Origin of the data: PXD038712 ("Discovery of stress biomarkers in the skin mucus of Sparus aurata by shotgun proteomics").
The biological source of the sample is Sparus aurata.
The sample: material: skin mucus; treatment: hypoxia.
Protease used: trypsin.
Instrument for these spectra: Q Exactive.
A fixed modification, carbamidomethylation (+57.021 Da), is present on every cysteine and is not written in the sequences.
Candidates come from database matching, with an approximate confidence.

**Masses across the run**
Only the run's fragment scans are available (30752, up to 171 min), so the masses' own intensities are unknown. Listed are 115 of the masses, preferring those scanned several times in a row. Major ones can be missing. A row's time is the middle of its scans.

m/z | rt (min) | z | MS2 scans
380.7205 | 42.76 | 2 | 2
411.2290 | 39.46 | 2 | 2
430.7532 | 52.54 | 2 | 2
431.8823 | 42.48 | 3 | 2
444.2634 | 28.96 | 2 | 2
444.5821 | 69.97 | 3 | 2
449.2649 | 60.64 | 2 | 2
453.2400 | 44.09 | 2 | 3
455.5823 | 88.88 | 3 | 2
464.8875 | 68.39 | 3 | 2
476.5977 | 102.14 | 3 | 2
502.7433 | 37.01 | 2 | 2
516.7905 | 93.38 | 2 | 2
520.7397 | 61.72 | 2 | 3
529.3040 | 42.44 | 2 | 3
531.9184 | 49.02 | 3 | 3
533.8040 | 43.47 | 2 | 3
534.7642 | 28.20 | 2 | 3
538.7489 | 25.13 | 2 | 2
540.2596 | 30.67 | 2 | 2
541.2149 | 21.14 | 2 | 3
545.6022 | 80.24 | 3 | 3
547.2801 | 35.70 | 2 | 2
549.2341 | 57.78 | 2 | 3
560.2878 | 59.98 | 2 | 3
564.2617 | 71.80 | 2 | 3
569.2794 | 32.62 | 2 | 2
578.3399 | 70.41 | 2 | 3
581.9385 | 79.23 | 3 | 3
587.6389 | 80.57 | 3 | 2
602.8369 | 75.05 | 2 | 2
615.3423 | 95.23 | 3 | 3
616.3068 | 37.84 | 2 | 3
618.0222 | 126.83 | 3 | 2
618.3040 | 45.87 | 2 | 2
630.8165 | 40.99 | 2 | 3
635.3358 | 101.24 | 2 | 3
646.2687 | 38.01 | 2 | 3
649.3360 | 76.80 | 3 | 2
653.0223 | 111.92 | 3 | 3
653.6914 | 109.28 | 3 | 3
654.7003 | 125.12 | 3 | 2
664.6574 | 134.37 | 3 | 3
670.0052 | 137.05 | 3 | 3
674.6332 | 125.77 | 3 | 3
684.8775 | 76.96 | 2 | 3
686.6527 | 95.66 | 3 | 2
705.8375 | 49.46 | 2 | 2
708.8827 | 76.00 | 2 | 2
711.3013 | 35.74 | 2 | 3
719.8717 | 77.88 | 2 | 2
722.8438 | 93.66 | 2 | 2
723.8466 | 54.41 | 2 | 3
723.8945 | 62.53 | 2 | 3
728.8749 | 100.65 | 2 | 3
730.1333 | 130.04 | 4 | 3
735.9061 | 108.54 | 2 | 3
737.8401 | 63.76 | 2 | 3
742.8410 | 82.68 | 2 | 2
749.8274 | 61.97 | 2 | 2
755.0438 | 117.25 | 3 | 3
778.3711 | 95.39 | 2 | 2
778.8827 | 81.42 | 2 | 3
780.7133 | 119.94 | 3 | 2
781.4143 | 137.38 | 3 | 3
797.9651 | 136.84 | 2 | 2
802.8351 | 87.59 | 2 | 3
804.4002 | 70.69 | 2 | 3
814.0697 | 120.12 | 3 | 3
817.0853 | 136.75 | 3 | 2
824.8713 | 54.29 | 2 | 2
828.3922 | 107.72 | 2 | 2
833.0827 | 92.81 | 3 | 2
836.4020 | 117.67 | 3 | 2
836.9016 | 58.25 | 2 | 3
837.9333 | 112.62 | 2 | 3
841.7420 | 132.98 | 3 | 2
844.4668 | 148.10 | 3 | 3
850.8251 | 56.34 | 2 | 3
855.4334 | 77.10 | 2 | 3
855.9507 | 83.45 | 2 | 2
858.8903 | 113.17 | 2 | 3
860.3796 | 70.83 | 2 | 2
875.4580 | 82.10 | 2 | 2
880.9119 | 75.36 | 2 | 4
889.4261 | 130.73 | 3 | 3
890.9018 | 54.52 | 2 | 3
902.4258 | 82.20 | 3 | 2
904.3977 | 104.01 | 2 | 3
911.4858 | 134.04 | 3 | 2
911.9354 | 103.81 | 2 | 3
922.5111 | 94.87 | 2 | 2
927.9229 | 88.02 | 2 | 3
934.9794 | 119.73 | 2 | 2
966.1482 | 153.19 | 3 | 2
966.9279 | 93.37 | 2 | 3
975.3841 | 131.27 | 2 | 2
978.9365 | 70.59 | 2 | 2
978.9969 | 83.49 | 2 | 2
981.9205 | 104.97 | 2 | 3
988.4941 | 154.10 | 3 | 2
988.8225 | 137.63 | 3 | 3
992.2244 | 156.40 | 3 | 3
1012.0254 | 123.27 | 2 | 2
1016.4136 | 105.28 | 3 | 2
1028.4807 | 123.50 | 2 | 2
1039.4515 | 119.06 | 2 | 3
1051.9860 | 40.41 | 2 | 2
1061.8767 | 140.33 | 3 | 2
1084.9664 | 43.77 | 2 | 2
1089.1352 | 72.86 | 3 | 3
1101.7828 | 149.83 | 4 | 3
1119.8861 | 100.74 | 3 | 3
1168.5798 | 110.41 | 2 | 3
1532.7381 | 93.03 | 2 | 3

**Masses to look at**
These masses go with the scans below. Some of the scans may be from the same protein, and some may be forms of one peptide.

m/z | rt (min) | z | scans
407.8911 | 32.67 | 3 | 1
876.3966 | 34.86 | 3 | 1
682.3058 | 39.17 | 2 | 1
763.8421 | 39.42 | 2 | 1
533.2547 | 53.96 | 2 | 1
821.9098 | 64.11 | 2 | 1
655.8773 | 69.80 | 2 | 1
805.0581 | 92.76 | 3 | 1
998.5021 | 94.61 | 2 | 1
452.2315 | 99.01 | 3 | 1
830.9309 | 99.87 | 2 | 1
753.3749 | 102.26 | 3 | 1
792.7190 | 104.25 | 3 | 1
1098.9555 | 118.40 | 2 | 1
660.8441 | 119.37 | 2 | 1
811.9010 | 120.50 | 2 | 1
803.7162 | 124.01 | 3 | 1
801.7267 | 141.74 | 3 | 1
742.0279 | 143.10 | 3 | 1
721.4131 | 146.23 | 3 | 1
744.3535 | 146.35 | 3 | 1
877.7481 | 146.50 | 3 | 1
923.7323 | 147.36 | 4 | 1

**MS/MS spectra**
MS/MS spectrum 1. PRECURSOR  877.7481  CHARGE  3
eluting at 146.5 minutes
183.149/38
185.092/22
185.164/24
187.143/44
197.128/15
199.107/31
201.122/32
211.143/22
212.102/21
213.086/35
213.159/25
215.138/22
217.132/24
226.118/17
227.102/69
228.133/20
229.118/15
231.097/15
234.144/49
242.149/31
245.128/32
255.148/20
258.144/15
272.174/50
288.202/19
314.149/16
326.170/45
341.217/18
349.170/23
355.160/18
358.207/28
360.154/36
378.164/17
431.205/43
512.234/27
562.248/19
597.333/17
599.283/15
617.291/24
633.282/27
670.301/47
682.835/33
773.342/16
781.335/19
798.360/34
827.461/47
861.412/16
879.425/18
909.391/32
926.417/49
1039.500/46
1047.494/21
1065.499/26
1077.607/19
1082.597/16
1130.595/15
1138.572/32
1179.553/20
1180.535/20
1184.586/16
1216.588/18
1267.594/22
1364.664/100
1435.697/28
Interpreted peaks: 234.144 = y2 +SK, 349.170 = y3 +D, 512.234 = y4 +Y, 670.301 = y6 +SA, 798.360 = y7 +Q, 926.417 = y8 +Q, 1039.500 = y9 +I, 1138.572 = y10 +V, 1364.664 = y12 +PE, 682.835 = y12++, 1435.697 = y13 +A, 231.097 = b2 +ET, 378.164 = b3 +F, 879.425 = b8, 1065.499 = b9 +W, 781.335 = y7-NH3, 909.391 = y8-NH3, 213.086 = b2-H2O, 360.154 = b3-H2O, 617.291 = b6-H2O, 861.412 = b8-H2O, 1047.494 = b9-H2O, 185.164 = int. VI-CO, 199.107 = int. TP, 201.122 = int. EV-CO, 213.159 = int. VI, 217.132 = int. PF-CO, 227.102 = int. PE, 229.118 = int. EV, 242.149 = int. IQ, 245.128 = int. PF, 258.144 = int. VGT, 326.170 = int. PEV, 341.217 = int. VIQ, 431.205 = int. PFW, 562.248 = int. PFWM, 633.282 = int. PFWMA
Best candidate: ETFVGTPFWMAPEVIQQSAYDSK (confidence 0.90)
Protein: non-specific serine/threonine protein kinase (stk26, A0A671TNA9)

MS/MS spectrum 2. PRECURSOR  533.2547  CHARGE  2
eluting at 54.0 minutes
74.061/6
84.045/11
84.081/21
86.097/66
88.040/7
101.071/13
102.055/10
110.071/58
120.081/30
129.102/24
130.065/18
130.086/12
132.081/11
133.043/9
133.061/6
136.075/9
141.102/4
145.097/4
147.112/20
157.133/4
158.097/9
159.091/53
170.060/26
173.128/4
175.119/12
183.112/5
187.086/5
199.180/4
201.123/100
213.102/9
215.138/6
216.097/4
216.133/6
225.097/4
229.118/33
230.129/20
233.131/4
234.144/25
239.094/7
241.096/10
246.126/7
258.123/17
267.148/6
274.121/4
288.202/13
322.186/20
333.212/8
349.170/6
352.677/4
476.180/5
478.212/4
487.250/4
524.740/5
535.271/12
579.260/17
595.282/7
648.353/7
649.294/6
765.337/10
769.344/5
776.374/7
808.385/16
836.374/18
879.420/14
Interpreted peaks: 147.112 = y1 +K, 234.144 = y2 +S, 333.212 = y3 +V, 535.271 = y5 +SD, 648.353 = y6 +I, 808.385 = y7 +C, 879.420 = y8 +A, 258.123 = b2 +WA, 129.102 = y1-H2O, 130.086 = y1-NH3, 216.133 = y2-H2O, 230.129 = a2, 524.740 = prec-NH3++, 476.180 = int. CISD, 84.081 = imm(K-NH3), 86.097 = imm(L/I), 88.040 = imm(D), 133.043 = imm(C(cam)), 159.091 = imm(W)
Best candidate: WACISDVSK (confidence 0.99)
Protein: Protein SEC13 homolog (SEC13, A0A671U550)

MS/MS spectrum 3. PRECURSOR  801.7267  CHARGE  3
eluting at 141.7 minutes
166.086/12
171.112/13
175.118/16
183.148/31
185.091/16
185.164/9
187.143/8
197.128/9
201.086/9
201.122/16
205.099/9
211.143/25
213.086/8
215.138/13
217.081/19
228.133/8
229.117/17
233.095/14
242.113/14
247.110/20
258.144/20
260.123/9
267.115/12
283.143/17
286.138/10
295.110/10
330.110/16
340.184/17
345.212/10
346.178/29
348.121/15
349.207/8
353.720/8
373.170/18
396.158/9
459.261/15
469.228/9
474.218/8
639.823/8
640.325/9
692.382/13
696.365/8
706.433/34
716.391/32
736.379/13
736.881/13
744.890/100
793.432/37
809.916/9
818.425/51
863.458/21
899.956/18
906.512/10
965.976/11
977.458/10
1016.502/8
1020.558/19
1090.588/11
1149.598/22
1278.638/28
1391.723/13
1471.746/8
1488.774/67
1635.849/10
Interpreted peaks: 692.382 = y5, 793.432 = y6 +T, 906.512 = y7 +I, 1020.558 = y8 +N, 1149.598 = y9 +E, 1278.638 = y10 +E, 639.823 = y10++, 1391.723 = y11 +L, 696.365 = y11++, 1488.774 = y12 +P, 744.890 = y12++, 1635.849 = y13 +F, 818.425 = y13++, 899.956 = y14++ +Y, 258.144 = b3 +SGL, 373.170 = b4 +D, 474.218 = b5 +T, 1471.746 = y12-NH3, 736.379 = y12-NH3++, 809.916 = y13-NH3++, 171.112 = int. GL, 183.148 = int. PL-CO, 187.143 = int. IT-CO, 197.128 = int. IT-H2O, 201.122 = int. LD-CO, 205.099 = int. TM-CO, 211.143 = int. PL, 215.138 = int. IT, 217.081 = int. DT, 228.133 = int. NI, 229.117 = int. LD, 233.095 = int. TM, 267.115 = int. MY-CO, 286.138 = int. GLD, 295.110 = int. MY, 330.110 = int. DTM-H2O, 340.184 = int. PLE, 348.121 = int. DTM, 396.158 = int. TMY, 469.228 = int. PLEE, 640.325 = y10++ iso1, 736.881 = y12-NH3++ iso1
Best candidate: SGLDTMYFPLEENITNQFRK (confidence 0.99)
Protein: Rapunzel 4 (rpz4, A0A671W923)

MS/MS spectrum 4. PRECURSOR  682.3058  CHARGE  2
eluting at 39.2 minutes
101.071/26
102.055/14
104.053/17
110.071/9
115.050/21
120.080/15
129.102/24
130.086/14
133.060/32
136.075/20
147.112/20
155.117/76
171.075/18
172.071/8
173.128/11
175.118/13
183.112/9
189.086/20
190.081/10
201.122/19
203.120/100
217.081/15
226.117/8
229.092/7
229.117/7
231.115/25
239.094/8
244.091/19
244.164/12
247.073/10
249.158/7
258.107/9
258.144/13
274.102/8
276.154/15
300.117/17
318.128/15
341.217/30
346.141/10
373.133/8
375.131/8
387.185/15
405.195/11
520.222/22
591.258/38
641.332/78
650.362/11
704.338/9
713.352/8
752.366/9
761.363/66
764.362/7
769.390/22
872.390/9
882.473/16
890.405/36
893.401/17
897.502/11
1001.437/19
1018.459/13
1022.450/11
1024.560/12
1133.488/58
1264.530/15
Interpreted peaks: 147.112 = y1 +K, 276.154 = y2 +E, 405.195 = y3 +E, 520.222 = y4 +D, 591.258 = y5 +A, 704.338 = y6 +L, 761.363 = y7 +G, 890.405 = y8 +E, 1018.459 = y9 +Q, 1133.488 = y10 +D, 1264.530 = y11 +M, 231.115 = b2 +VM, 346.141 = b3 +D, 129.102 = y1-H2O, 130.086 = y1-NH3, 258.144 = y2-H2O, 387.185 = y3-H2O, 872.390 = y8-H2O, 1001.437 = y9-NH3, 203.120 = a2, 244.091 = int. DQ, 247.073 = int. MD, 258.107 = int. QE, 373.133 = int. DQE, 375.131 = int. MDQ, 101.071 = imm(Q), 102.055 = imm(E), 104.053 = imm(M)
Best candidate: VMDQEGLADEEK (confidence 0.99)
Protein: non-specific serine/threonine protein kinase (STK38, A0A671VT25)
Another precursor seems to contribute: TSEYLQPNPASR/2 at m/z 681.84, with 175.118 = y1, 189.086 = b2, 318.128 = b3, 641.332 = y6, 769.390 = y7, 882.473 = y8

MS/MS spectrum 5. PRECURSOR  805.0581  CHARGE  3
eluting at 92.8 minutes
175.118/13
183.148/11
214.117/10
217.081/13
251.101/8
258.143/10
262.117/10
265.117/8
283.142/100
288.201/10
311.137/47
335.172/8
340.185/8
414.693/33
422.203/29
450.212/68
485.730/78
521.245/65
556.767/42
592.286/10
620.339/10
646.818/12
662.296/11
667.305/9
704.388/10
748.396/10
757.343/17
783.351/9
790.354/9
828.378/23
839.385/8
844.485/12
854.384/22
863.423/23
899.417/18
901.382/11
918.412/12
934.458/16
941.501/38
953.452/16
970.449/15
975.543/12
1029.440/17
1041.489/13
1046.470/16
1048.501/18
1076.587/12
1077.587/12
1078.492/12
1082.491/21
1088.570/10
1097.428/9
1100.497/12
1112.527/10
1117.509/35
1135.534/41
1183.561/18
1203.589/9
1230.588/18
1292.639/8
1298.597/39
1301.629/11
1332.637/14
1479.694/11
Interpreted peaks: 662.296 = y5, 790.354 = y6 +Q, 918.412 = y7 +Q, 1046.470 = y8 +Q, 1117.509 = y9 +A, 1230.588 = y10 +L, 1301.629 = y11 +A, 757.343 = b7, 828.378 = b8 +A, 414.693 = b8++, 899.417 = b9 +A, 450.212 = b9++, 970.449 = b10 +A, 485.730 = b10++, 1041.489 = b11 +A, 521.245 = b11++, 1112.527 = b12 +A, 556.767 = b12++, 1183.561 = b13 +A, 592.286 = b13++, 258.143 = y2-NH3, 901.382 = y7-NH3, 1029.440 = y8-NH3, 214.117 = int. AAA
Best candidate: RAEEEAAAAAAAALAQQQEEEQK (confidence 0.99)
Protein: GRB10 interacting GYF protein 2 (GIGYF2, A0A671Z0I3)

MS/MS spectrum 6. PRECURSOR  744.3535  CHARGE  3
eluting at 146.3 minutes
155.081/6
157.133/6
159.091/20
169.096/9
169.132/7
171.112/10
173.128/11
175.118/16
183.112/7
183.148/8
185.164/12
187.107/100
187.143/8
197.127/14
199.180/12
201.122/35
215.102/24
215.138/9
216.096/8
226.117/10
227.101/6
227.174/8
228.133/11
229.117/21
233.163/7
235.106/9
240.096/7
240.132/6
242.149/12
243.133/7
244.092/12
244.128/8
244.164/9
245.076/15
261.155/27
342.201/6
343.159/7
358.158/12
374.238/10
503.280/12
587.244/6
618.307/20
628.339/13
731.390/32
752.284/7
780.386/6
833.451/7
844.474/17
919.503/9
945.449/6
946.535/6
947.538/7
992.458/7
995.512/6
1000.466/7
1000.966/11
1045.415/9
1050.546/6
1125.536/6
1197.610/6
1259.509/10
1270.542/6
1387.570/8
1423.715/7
Interpreted peaks: 261.155 = y2 +NK, 374.238 = y3 +L, 503.280 = y4 +E, 618.307 = y5 +D, 731.390 = y6 +L, 844.474 = y7 +L, 780.386 = y13++, 215.102 = b2 +DV, 343.159 = b3 +Q, 1259.509 = b11, 1387.570 = b12 +Q, 244.128 = y2-NH3, 1000.466 = y17-NH3++, 187.107 = a2, 342.201 = int. LLD, 358.158 = int. LDE, 1000.966 = y17-NH3++ iso1
Best candidate: DVQDDVHSSFEQLLDELNK (confidence 0.99)
Protein: a variant or close relative of Serpin B6 (LOC115569725, A0A671Z396)

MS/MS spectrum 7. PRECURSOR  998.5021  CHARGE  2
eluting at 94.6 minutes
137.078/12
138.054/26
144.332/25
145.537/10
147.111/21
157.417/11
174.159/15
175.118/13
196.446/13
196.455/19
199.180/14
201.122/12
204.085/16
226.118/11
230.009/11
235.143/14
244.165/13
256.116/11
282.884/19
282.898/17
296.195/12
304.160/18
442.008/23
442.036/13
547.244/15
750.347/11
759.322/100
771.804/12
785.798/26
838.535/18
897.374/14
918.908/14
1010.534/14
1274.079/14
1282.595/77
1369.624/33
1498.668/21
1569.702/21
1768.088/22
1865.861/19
Interpreted peaks: 175.118 = y1 +R, 304.160 = y2 +E, 547.244 = y4 +QD, 759.322 = y6 +PD, 1282.595 = y11, 1369.624 = y12 +S, 1498.668 = y13 +E, 1569.702 = y14 +A, 1865.861 = y17-NH3, 296.195 = b3-H2O, 199.180 = a2, 201.122 = int. LS
Best candidate: LLSLAESPANQIPDQDER (confidence 0.90)
Protein: Large ribosomal subunit protein mL37 (MRPL37, A0A671XTB8)

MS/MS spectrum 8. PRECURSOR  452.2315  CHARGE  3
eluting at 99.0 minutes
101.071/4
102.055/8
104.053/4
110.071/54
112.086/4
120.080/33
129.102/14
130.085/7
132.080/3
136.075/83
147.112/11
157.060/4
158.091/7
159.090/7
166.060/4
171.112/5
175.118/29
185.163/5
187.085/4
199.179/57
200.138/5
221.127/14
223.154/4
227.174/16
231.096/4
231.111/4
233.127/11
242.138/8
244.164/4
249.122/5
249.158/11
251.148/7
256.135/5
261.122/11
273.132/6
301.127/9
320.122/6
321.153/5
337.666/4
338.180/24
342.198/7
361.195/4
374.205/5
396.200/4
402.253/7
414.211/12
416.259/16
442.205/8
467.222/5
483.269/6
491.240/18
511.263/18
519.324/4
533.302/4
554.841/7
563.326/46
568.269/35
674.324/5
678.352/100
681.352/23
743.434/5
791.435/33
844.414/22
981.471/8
Interpreted peaks: 175.118 = y1 +R, 338.180 = y2 +Y, 467.222 = y3 +E, 568.269 = y4 +T, 681.352 = y5 +L, 844.414 = y6 +Y, 981.471 = y7 +H, 491.240 = y7++, 261.122 = b2 +PY, 374.205 = b3 +I, 511.263 = b4 +H, 256.135 = b4++, 674.324 = b5 +Y, 337.666 = b5++, 158.091 = y1-NH3, 321.153 = y2-NH3, 233.127 = a2, 483.269 = a4, 223.154 = int. IH-CO, 231.096 = int. TE, 251.148 = int. IH, 273.132 = int. HY-CO, 301.127 = int. HY, 414.211 = int. YIH, 102.055 = imm(E), 110.071 = imm(H), 112.086 = imm(R-NH3), 136.075 = imm(Y)
Best candidate: PYIHYLTEYR (confidence 0.99)
Protein: Coronin (CORO2A, A0A671WN44)

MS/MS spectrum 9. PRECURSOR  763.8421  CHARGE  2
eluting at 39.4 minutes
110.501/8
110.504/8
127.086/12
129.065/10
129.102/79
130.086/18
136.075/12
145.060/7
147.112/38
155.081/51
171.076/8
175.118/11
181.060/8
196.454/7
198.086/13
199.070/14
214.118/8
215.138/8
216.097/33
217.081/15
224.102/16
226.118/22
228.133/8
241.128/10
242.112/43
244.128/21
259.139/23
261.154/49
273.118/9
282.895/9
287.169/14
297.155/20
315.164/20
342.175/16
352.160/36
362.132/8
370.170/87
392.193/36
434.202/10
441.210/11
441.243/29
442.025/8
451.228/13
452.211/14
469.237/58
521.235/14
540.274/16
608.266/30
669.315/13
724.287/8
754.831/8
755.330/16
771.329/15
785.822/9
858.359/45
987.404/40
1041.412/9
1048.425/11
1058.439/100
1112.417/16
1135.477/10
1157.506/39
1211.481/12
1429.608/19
Interpreted peaks: 147.112 = y1 +K, 261.154 = y2 +N, 392.193 = y3 +M, 521.235 = y4 +E, 608.266 = y5 +S, 771.329 = y6 +Y, 858.359 = y7 +S, 987.404 = y8 +E, 1058.439 = y9 +A, 1157.506 = y10 +V, 1429.608 = y13 +GSQ, 155.081 = b2 +PG, 242.112 = b3 +S, 370.170 = b4 +Q, 469.237 = b5 +V, 540.274 = b6 +A, 669.315 = b7 +E, 1135.477 = b11, 129.102 = y1-H2O, 130.086 = y1-NH3, 244.128 = y2-NH3, 1041.412 = y9-NH3, 224.102 = b3-H2O, 352.160 = b4-H2O, 451.228 = b5-H2O, 452.211 = b5-NH3, 127.086 = a2, 214.118 = a3, 342.175 = a4, 441.243 = a5, 754.831 = prec-H2O++, 755.330 = prec-NH3++, 145.060 = int. GS, 198.086 = int. SQ-H2O, 199.070 = int. ES-H2O, 216.097 = int. SQ, 217.081 = int. ES, 228.133 = int. QV, 273.118 = int. GSQ, 297.155 = int. SQV-H2O, 315.164 = int. SQV, 136.075 = imm(Y)
Best candidate: PGSQVAESYSEMNK (confidence 0.99)
Protein: Coronin (CORO2A, A0A671WN44)

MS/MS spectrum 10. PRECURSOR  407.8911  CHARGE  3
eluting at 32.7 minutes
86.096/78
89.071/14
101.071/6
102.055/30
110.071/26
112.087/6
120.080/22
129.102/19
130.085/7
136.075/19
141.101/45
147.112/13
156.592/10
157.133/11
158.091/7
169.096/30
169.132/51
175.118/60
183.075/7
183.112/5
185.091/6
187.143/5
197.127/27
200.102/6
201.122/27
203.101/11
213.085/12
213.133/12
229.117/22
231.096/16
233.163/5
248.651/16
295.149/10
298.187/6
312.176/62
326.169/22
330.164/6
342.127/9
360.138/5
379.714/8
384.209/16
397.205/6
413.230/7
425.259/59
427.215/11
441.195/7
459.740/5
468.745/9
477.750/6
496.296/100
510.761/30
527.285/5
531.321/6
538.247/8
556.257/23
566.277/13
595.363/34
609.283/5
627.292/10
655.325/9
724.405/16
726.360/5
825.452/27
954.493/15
Interpreted peaks: 175.118 = y1 +R, 312.176 = y2 +H, 156.592 = y2++, 425.259 = y3 +I, 213.133 = y3++, 496.296 = y4 +A, 248.651 = y4++, 595.363 = y5 +V, 298.187 = y5++, 724.405 = y6 +E, 825.452 = y7 +T, 413.230 = y7++, 954.493 = y8 +E, 477.750 = y8++, 527.285 = y9++ +V, 384.209 = y10+++ +P, 169.096 = b2 +AP, 397.205 = b4 +VE, 627.292 = b6 +TE, 726.360 = b7 +V, 158.091 = y1-NH3, 295.149 = y2-NH3, 468.745 = y8-H2O++, 609.283 = b6-H2O, 141.101 = a2, 169.132 = int. PV-CO, 197.127 = int. PV, 201.122 = int. VE-CO, 203.101 = int. ET-CO, 213.085 = int. ET-H2O, 229.117 = int. VE, 231.096 = int. ET, 326.169 = int. PVE, 330.164 = int. VET, 342.127 = int. ETE-H2O, 360.138 = int. ETE, 427.215 = int. PVET, 556.257 = int. PVETE, 655.325 = int. PVETEV, 86.096 = imm(L/I), 102.055 = imm(E), 110.071 = imm(H), 112.087 = imm(R-NH3)
Best candidate: APVETEVAIHR (confidence 0.99)
Protein: Small ribosomal subunit protein uS10 (RPS20, A0A671TXT6)

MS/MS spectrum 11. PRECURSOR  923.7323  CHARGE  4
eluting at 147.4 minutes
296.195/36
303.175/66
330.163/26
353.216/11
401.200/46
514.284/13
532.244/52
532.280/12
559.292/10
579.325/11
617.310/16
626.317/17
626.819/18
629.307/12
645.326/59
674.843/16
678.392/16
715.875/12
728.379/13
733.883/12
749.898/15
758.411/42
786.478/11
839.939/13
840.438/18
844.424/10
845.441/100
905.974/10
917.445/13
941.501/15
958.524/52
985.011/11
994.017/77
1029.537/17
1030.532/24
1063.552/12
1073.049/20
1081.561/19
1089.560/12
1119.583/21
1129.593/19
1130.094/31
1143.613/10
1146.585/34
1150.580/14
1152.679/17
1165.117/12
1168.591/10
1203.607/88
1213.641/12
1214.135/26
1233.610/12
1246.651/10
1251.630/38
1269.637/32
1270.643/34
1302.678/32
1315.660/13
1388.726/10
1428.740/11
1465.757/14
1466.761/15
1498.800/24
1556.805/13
Interpreted peaks: 917.445 = y8, 1030.532 = y9 +L, 1143.613 = y10 +I, 1315.660 = y12 +GD, 1428.740 = y13 +I, 1556.805 = y14 +Q, 994.017 = y18++, 1029.537 = y19++ +A, 1073.049 = y20++ +S, 1129.593 = y21++ +L, 1165.117 = y22++ +A, 1246.651 = y23++ +Y, 330.163 = b3 +SLE, 401.200 = b4 +A, 514.284 = b5 +I, 629.307 = b6 +D, 728.379 = b7 +V, 985.011 = y18-H2O++, 559.292 = int. PPHVQ, 1130.094 = y21++ iso1
Best candidate: SLEAIDVANSVTYALSAPPHVQIGDILMRPVEQAS (confidence 0.99)
Protein: Dehydrogenase/reductase SDR family member 11 (LOC115595683, A0A671TDC0)

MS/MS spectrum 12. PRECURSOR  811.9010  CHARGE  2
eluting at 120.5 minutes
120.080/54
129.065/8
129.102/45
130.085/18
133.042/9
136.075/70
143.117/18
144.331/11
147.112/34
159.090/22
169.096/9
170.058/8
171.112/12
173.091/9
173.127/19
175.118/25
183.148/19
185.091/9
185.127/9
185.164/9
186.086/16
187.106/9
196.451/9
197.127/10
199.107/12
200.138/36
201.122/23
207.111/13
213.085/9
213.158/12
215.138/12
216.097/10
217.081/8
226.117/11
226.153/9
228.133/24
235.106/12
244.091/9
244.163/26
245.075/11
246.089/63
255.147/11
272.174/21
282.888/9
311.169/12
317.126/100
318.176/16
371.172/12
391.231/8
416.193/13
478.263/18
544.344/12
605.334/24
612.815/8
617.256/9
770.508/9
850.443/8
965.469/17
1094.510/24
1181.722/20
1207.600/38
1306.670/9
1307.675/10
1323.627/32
Interpreted peaks: 147.112 = y1 +K, 244.163 = y2 +P, 391.231 = y3 +F, 478.263 = y4 +S, 850.443 = y7 +CIV, 965.469 = y8 +D, 1094.510 = y9 +E, 1207.600 = y10 +I, 1306.670 = y11 +V, 246.089 = b2 +MN, 317.126 = b3 +A, 416.193 = b4 +V, 129.102 = y1-H2O, 130.085 = y1-NH3, 226.153 = y2-H2O, 120.080 = imm(F), 133.042 = imm(C(cam)), 1307.675 = y11 iso1
Best candidate: MNAVIEDCIVSFPK (confidence 0.99)
Protein: Rapunzel 4 (rpz4, A0A671W923)

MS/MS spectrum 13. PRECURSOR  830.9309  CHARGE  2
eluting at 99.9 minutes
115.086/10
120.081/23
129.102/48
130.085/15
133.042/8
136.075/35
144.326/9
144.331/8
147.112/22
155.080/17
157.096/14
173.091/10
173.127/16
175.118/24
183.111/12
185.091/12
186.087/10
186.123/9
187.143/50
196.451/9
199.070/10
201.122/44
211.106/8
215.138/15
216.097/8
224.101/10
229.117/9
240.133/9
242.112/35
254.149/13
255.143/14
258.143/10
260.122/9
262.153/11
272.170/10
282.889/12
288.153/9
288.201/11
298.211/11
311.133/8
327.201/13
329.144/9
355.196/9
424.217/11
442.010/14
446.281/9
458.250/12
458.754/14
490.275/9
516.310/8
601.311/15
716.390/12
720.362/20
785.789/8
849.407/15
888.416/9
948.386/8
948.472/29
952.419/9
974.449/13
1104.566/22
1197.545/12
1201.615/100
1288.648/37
Interpreted peaks: 175.118 = y1 +R, 272.170 = y2 +P, 490.275 = y4 +FA, 720.362 = y6 +TE, 849.407 = y7 +E, 948.472 = y8 +V, 1104.566 = y10 +GV, 1201.615 = y11 +P, 601.311 = y11++, 1288.648 = y12 +S, 173.091 = b2 +AT, 260.122 = b3 +S, 255.143 = y2-NH3, 155.080 = b2-H2O, 242.112 = b3-H2O, 355.196 = b4-H2O, 254.149 = int. PGV, 288.153 = int. SIS, 120.081 = imm(F)
Best candidate: ATSISPGVVETEFAPR (confidence 0.99)
Protein: Dehydrogenase/reductase SDR family member 11 (LOC115595683, A0A671TDC0)

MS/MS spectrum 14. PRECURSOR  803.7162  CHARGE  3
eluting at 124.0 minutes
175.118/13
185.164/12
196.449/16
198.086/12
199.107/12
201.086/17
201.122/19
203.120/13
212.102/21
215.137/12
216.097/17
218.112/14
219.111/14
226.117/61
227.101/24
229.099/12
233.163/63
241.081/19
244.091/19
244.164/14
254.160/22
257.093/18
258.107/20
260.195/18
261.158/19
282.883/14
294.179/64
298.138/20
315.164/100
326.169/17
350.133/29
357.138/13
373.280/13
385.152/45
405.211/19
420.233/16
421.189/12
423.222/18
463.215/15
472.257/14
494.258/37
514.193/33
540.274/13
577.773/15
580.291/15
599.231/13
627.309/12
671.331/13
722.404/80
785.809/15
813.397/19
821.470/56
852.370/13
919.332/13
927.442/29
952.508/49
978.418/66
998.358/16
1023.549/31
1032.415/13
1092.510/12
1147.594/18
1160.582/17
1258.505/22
Interpreted peaks: 260.195 = y2 +IK, 373.280 = y3 +I, 722.404 = y6 +GYE, 821.470 = y7 +V, 952.508 = y8 +M, 1023.549 = y9 +A, 261.158 = b2 +FI, 421.189 = b3 +C, 671.331 = b5 +LH, 1258.505 = b11, 785.809 = b14-H2O++, 233.163 = a2, 350.133 = int. GYE, 463.215 = int. GYEI
Best candidate: FICLHNGGDEDQAMVGYEIIK (confidence 0.90)
Protein: Lamin B1 (LMNB1, A0A671VN47)

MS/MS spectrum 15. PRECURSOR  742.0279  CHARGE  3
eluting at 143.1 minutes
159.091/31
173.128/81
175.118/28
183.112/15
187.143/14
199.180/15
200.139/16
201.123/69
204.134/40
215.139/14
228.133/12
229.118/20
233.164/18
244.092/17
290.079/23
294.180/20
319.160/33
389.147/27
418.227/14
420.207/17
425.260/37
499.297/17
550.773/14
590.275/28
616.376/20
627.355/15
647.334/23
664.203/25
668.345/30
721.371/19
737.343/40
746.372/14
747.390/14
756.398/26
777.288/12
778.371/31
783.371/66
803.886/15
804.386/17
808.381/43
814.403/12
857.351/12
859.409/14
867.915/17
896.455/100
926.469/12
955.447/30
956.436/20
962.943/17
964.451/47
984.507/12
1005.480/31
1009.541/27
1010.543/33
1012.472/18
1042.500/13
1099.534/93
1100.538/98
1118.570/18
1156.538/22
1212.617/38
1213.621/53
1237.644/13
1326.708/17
Interpreted peaks: 204.134 = y2 +GK, 319.160 = y3 +D, 418.227 = y4 +V, 590.275 = y6 +GD, 737.343 = y7 +F, 808.381 = y8 +A, 955.447 = y9 +F, 962.943 = y18++, 1012.472 = y19++ +V, 201.123 = b2 +SL, 814.403 = b8, 1042.500 = b10 +PM, 1156.538 = b11 +N, 183.112 = b2-H2O, 173.128 = a2, 244.092 = int. GGE
Best candidate: SLVGGERDPMNLFAFGDVDGK (confidence 0.99)
Protein: NHL repeat-containing protein 2 (NHLRC2, A0A671X1Z6)

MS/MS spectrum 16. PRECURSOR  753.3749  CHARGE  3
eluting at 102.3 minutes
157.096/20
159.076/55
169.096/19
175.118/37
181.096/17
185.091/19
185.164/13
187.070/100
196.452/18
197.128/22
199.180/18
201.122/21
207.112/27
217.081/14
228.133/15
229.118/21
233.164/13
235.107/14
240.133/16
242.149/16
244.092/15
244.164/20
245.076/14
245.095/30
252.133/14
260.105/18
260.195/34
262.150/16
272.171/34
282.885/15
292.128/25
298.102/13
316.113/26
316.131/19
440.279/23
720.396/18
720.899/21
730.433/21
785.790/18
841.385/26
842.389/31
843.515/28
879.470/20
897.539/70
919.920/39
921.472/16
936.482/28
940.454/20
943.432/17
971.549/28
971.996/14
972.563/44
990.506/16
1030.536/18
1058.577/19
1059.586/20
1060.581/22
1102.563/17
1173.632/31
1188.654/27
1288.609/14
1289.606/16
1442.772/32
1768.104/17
Interpreted peaks: 260.195 = y2 +LK, 730.433 = y6, 843.515 = y7 +L, 972.563 = y8 +E, 1059.586 = y9 +S, 1173.632 = y11 +GG, 1442.772 = y14 +PAT, 936.482 = y18++, 971.996 = y19++ +A, 187.070 = b2 +GE, 316.113 = b3 +E, 298.102 = b3-H2O, 159.076 = a2, 244.092 = int. ADG, 1060.581 = y9 iso1
Best candidate: GEEADGEKPATGGSELDELLLK (confidence 0.99)
Protein: Protein-glutamine gamma-glutamyltransferase K (TGM1, A0A671UHM2)

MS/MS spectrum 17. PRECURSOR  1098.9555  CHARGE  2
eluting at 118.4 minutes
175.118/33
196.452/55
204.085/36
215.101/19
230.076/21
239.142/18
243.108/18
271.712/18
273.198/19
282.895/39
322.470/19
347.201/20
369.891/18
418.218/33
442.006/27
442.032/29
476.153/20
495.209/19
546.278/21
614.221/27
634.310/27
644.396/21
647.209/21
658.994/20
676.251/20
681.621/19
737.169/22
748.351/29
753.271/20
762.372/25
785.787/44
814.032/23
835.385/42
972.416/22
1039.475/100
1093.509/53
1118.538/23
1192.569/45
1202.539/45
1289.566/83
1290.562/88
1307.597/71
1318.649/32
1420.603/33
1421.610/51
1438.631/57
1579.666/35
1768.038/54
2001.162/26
Interpreted peaks: 175.118 = y1 +R, 418.218 = y3 +GW, 546.278 = y4 +Q, 748.351 = y6 +AM, 835.385 = y7 +S, 1039.475 = y9 +GF, 1202.539 = y10 +Y, 1289.566 = y11 +S, 1420.603 = y12 +M, 676.251 = b8, 230.076 = int. DGG, 1290.562 = y11 iso1, 1421.610 = y12 iso1
Best candidate: TSSDGGNGTMSYGFSAMQGWR (confidence 0.99)
Protein: Protein phosphatase 1G (PPM1G, A0A671YMP4)

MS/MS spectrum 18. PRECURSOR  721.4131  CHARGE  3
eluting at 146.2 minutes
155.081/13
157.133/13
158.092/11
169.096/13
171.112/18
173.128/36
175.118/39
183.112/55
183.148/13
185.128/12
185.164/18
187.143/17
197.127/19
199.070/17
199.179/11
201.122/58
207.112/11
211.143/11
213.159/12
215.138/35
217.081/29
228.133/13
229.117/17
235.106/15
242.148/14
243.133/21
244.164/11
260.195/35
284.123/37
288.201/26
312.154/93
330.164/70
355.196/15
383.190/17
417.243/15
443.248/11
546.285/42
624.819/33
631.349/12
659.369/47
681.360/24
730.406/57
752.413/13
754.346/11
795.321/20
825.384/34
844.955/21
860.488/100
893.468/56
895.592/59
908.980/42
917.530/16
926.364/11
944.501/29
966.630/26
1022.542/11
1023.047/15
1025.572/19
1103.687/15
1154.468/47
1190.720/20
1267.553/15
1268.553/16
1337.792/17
Interpreted peaks: 260.195 = y2 +LK, 895.592 = y8, 966.630 = y9 +A, 1103.687 = y10 +H, 1190.720 = y11 +S, 1337.792 = y12 +F, 860.488 = y16++, 201.122 = b2 +LS, 330.164 = b3 +E, 443.248 = b4 +L, 183.112 = b2-H2O, 312.154 = b3-H2O, 893.468 = b17-H2O++, 173.128 = a2, 284.123 = int. PAD, 383.190 = int. PADV
Best candidate: LSELPADVFSHAPLVNLVLK (confidence 0.90)
Protein: LRRCT domain-containing protein (A0A671WBN0)

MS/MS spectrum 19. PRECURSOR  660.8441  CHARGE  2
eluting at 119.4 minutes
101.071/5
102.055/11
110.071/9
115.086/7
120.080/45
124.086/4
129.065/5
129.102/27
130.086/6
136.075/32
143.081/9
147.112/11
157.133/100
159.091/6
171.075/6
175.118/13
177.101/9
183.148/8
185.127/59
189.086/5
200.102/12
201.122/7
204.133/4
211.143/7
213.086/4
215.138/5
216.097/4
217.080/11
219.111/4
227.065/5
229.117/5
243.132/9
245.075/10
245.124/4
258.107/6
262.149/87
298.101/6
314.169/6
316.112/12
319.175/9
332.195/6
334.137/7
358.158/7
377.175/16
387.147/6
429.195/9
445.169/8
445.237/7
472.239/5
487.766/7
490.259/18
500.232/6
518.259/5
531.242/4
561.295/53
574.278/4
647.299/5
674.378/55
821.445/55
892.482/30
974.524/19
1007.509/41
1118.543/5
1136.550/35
Interpreted peaks: 175.118 = y1 +R, 262.149 = y2 +S, 377.175 = y3 +D, 490.259 = y4 +I, 561.295 = y5 +A, 674.378 = y6 +L, 821.445 = y7 +F, 892.482 = y8 +A, 1007.509 = y9 +D, 1136.550 = y10 +E, 185.127 = b2 +AL, 314.169 = b3 +E, 429.195 = b4 +D, 500.232 = b5 +A, 647.299 = b6 +F, 245.124 = y2-NH3, 1118.543 = y10-H2O, 157.133 = a2, 472.239 = a5, 201.122 = int. ID-CO, 215.138 = int. LE-CO, 217.080 = int. ED-CO, 219.111 = int. AF, 227.065 = int. ED-H2O, 229.117 = int. ID, 243.132 = int. LE, 245.075 = int. ED, 298.101 = int. EDA-H2O, 316.112 = int. EDA, 332.195 = int. AFL, 334.137 = int. DAF, 358.158 = int. LED, 102.055 = imm(E), 120.080 = imm(F)
Best candidate: ALEDAFLAIDSR (confidence 0.99)
Protein: Protein phosphatase 1G (PPM1G, A0A671YMP4)

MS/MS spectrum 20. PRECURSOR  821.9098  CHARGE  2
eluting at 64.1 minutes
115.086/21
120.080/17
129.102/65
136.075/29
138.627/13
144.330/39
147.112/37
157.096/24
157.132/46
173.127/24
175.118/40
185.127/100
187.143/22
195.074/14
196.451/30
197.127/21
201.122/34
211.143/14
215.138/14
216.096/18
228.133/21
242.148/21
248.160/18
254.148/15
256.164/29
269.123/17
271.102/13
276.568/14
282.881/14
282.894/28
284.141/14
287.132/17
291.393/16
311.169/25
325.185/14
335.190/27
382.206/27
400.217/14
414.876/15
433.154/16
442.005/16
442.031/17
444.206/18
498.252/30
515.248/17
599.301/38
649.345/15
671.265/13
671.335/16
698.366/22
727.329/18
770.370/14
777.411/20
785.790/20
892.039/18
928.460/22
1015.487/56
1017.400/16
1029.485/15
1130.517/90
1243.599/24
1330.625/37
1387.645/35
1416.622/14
Interpreted peaks: 147.112 = y1 +K, 248.160 = y2 +T, 335.190 = y3 +S, 498.252 = y4 +Y, 599.301 = y5 +T, 698.366 = y6 +V, 928.460 = y8 +TE, 1015.487 = y9 +S, 1130.517 = y10 +D, 1243.599 = y11 +L, 1330.625 = y12 +S, 1387.645 = y13 +G, 185.127 = b2 +LA, 256.164 = b3 +A, 400.217 = b5 +GS, 129.102 = y1-H2O, 382.206 = b5-H2O, 157.132 = a2, 173.127 = int. SL-CO, 201.122 = int. SL, 216.096 = int. AGS, 287.132 = int. AAGS, 433.154 = int. DSTE, 136.075 = imm(Y)
Best candidate: LAAGSLDSTEVTYSTK (confidence 0.99)
Protein: Pyridoxal-dependent decarboxylase domain-containing protein 1 (PDXDC1, A0A671V460)

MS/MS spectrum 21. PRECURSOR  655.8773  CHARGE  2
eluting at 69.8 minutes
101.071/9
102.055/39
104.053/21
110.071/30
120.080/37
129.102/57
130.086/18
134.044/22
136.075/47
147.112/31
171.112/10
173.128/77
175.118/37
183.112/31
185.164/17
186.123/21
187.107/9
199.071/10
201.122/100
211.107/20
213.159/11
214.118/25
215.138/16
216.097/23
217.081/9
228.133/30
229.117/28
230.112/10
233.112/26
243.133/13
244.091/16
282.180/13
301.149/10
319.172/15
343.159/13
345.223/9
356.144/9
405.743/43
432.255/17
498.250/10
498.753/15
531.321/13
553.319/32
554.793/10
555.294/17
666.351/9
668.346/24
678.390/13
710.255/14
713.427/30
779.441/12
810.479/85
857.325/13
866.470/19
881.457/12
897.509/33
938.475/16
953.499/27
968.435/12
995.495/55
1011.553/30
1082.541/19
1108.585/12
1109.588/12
Interpreted peaks: 175.118 = y1 +R, 345.223 = y3 +IG, 713.427 = y7, 810.479 = y8 +P, 405.743 = y8++, 897.509 = y9 +S, 1011.553 = y10 +N, 201.122 = b2 +LS, 183.112 = b2-H2O, 282.180 = b3-H2O, 173.128 = a2, 301.149 = int. SVN
Best candidate: LSVNSPPTAVIGR (confidence 0.99)
Protein: Protein-glutamine gamma-glutamyltransferase K (TGM1, A0A671UHM2)

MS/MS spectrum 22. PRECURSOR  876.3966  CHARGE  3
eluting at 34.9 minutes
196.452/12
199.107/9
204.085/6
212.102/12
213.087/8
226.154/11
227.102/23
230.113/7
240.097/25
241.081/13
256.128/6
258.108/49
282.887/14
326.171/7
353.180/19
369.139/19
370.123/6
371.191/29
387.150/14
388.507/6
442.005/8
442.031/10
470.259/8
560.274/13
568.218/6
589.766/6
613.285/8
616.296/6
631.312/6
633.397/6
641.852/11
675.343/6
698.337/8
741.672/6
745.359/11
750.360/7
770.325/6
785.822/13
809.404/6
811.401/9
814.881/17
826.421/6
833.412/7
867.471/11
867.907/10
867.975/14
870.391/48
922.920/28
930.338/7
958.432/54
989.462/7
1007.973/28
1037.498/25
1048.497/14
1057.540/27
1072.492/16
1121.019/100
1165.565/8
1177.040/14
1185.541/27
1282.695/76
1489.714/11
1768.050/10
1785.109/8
Interpreted peaks: 675.343 = y6, 989.462 = y9 +GQE, 750.360 = y13++, 814.881 = y14++ +E, 922.920 = y16++ +SE, 958.432 = y17++ +A, 1007.973 = y18++ +V, 1072.492 = y19++ +E, 1121.019 = y20++ +P, 1185.541 = y21++ +E, 258.108 = b2 +QE, 387.150 = b3 +E, 240.097 = b2-H2O, 241.081 = b2-NH3, 369.139 = b3-H2O, 370.123 = b3-NH3, 230.113 = a2, 199.107 = int. EP-CO, 227.102 = int. EP, 326.171 = int. PEV, 613.285 = int. PEVASE
Best candidate: QEEPEVASEERQPEGQEVEQSGR (confidence 0.98)
Protein: Pyridoxal-dependent decarboxylase domain-containing protein 1 (PDXDC1, A0A671V460)

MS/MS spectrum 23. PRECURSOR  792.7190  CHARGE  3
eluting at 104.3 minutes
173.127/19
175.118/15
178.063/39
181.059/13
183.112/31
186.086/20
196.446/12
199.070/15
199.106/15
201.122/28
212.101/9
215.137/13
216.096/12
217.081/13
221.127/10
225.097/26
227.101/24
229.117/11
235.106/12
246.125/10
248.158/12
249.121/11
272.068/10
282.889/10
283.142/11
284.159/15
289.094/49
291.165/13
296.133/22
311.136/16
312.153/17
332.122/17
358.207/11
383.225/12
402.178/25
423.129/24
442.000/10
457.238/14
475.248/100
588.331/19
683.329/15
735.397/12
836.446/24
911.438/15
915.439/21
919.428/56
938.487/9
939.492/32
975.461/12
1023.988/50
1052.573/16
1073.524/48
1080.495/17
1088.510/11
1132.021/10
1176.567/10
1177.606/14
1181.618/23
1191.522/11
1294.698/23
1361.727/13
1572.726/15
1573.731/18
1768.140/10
Interpreted peaks: 291.165 = y3 +SGK, 475.248 = y5 +PS, 588.331 = y6 +L, 735.397 = y7 +F, 836.446 = y8 +T, 975.461 = y18++, 1023.988 = y19++ +P, 1088.510 = y20++ +E, 1132.021 = y21++ +S, 201.122 = b2 +LS, 457.238 = y5-H2O, 183.112 = b2-H2O, 312.153 = b3-H2O, 173.127 = a2
Best candidate: LSEPEVGRPEDEAMTFLPSSGK (confidence 0.90)
Protein: Striatin (strn, A0A671VTP7)

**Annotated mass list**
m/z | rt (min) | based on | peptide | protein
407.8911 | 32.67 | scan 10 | APVETEVAIHR | RPS20
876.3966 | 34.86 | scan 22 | QEEPEVASEERQPEGQEVEQSGR | PDXDC1
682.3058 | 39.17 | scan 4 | VMDQEGLADEEK | STK38
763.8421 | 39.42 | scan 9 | PGSQVAESYSEMNK | CORO2A
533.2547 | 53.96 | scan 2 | WACISDVSK | SEC13
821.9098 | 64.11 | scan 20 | LAAGSLDSTEVTYSTK | PDXDC1
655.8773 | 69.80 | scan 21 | LSVNSPPTAVIGR | TGM1
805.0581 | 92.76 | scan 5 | RAEEEAAAAAAAALAQQQEEEQK | GIGYF2
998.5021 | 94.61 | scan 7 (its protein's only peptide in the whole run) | LLSLAESPANQIPDQDER | MRPL37 (rests on one peptide)
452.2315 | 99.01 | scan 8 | PYIHYLTEYR | CORO2A
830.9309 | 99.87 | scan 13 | ATSISPGVVETEFAPR | Dehydrogenase/reductase SDR family member 11 (A0A671TDC0)
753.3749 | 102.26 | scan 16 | GEEADGEKPATGGSELDELLLK | TGM1
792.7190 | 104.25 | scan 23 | LSEPEVGRPEDEAMTFLPSSGK | strn
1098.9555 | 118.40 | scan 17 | TSSDGGNGTMSYGFSAMQGWR | PPM1G
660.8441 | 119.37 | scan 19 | ALEDAFLAIDSR | PPM1G
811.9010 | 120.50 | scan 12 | MNAVIEDCIVSFPK | rpz4
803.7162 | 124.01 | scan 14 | FICLHNGGDEDQAMVGYEIIK | LMNB1
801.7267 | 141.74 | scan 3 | SGLDTMYFPLEENITNQFRK | rpz4
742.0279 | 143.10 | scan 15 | SLVGGERDPMNLFAFGDVDGK | NHLRC2
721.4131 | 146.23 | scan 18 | LSELPADVFSHAPLVNLVLK | LRRCT domain-containing protein (A0A671WBN0)
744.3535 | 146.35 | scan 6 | DVQDDVHSSFEQLLDELNK | a variant or close relative of Serpin B6 (A0A671Z396)
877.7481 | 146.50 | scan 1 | ETFVGTPFWMAPEVIQQSAYDSK | stk26
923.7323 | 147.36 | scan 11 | SLEAIDVANSVTYALSAPPHVQIGDILMRPVEQAS | Dehydrogenase/reductase SDR family member 11 (A0A671TDC0)

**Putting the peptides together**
- Scans 3 and 12: 2 peptides of Rapunzel 4 (rpz4, A0A671W923). These scans cover residues 91-110 and 222-235 of its 391 residues.
- Scans 8 and 9: 2 peptides of Coronin (CORO2A, A0A671WN44). These scans cover residues 317-326 and 411-424 of its 535 residues.
- Scans 11 and 13: 2 peptides of Dehydrogenase/reductase SDR family member 11 (LOC115595683, A0A671TDC0). These scans cover residues 188-203 and 221-255 of its 255 residues.
- Scans 16 and 21: 2 peptides of Protein-glutamine gamma-glutamyltransferase K (TGM1, A0A671UHM2). These scans cover residues 80-101 and 199-211 of its 791 residues.
- Scans 17 and 19: 2 peptides of Protein phosphatase 1G (PPM1G, A0A671YMP4). These scans cover residues 13-33 and 90-101 of its 561 residues.
- Scans 20 and 22: 2 peptides of Pyridoxal-dependent decarboxylase domain-containing protein 1 (PDXDC1, A0A671V460). These scans cover residues 655-670 and 763-785 of its 785 residues.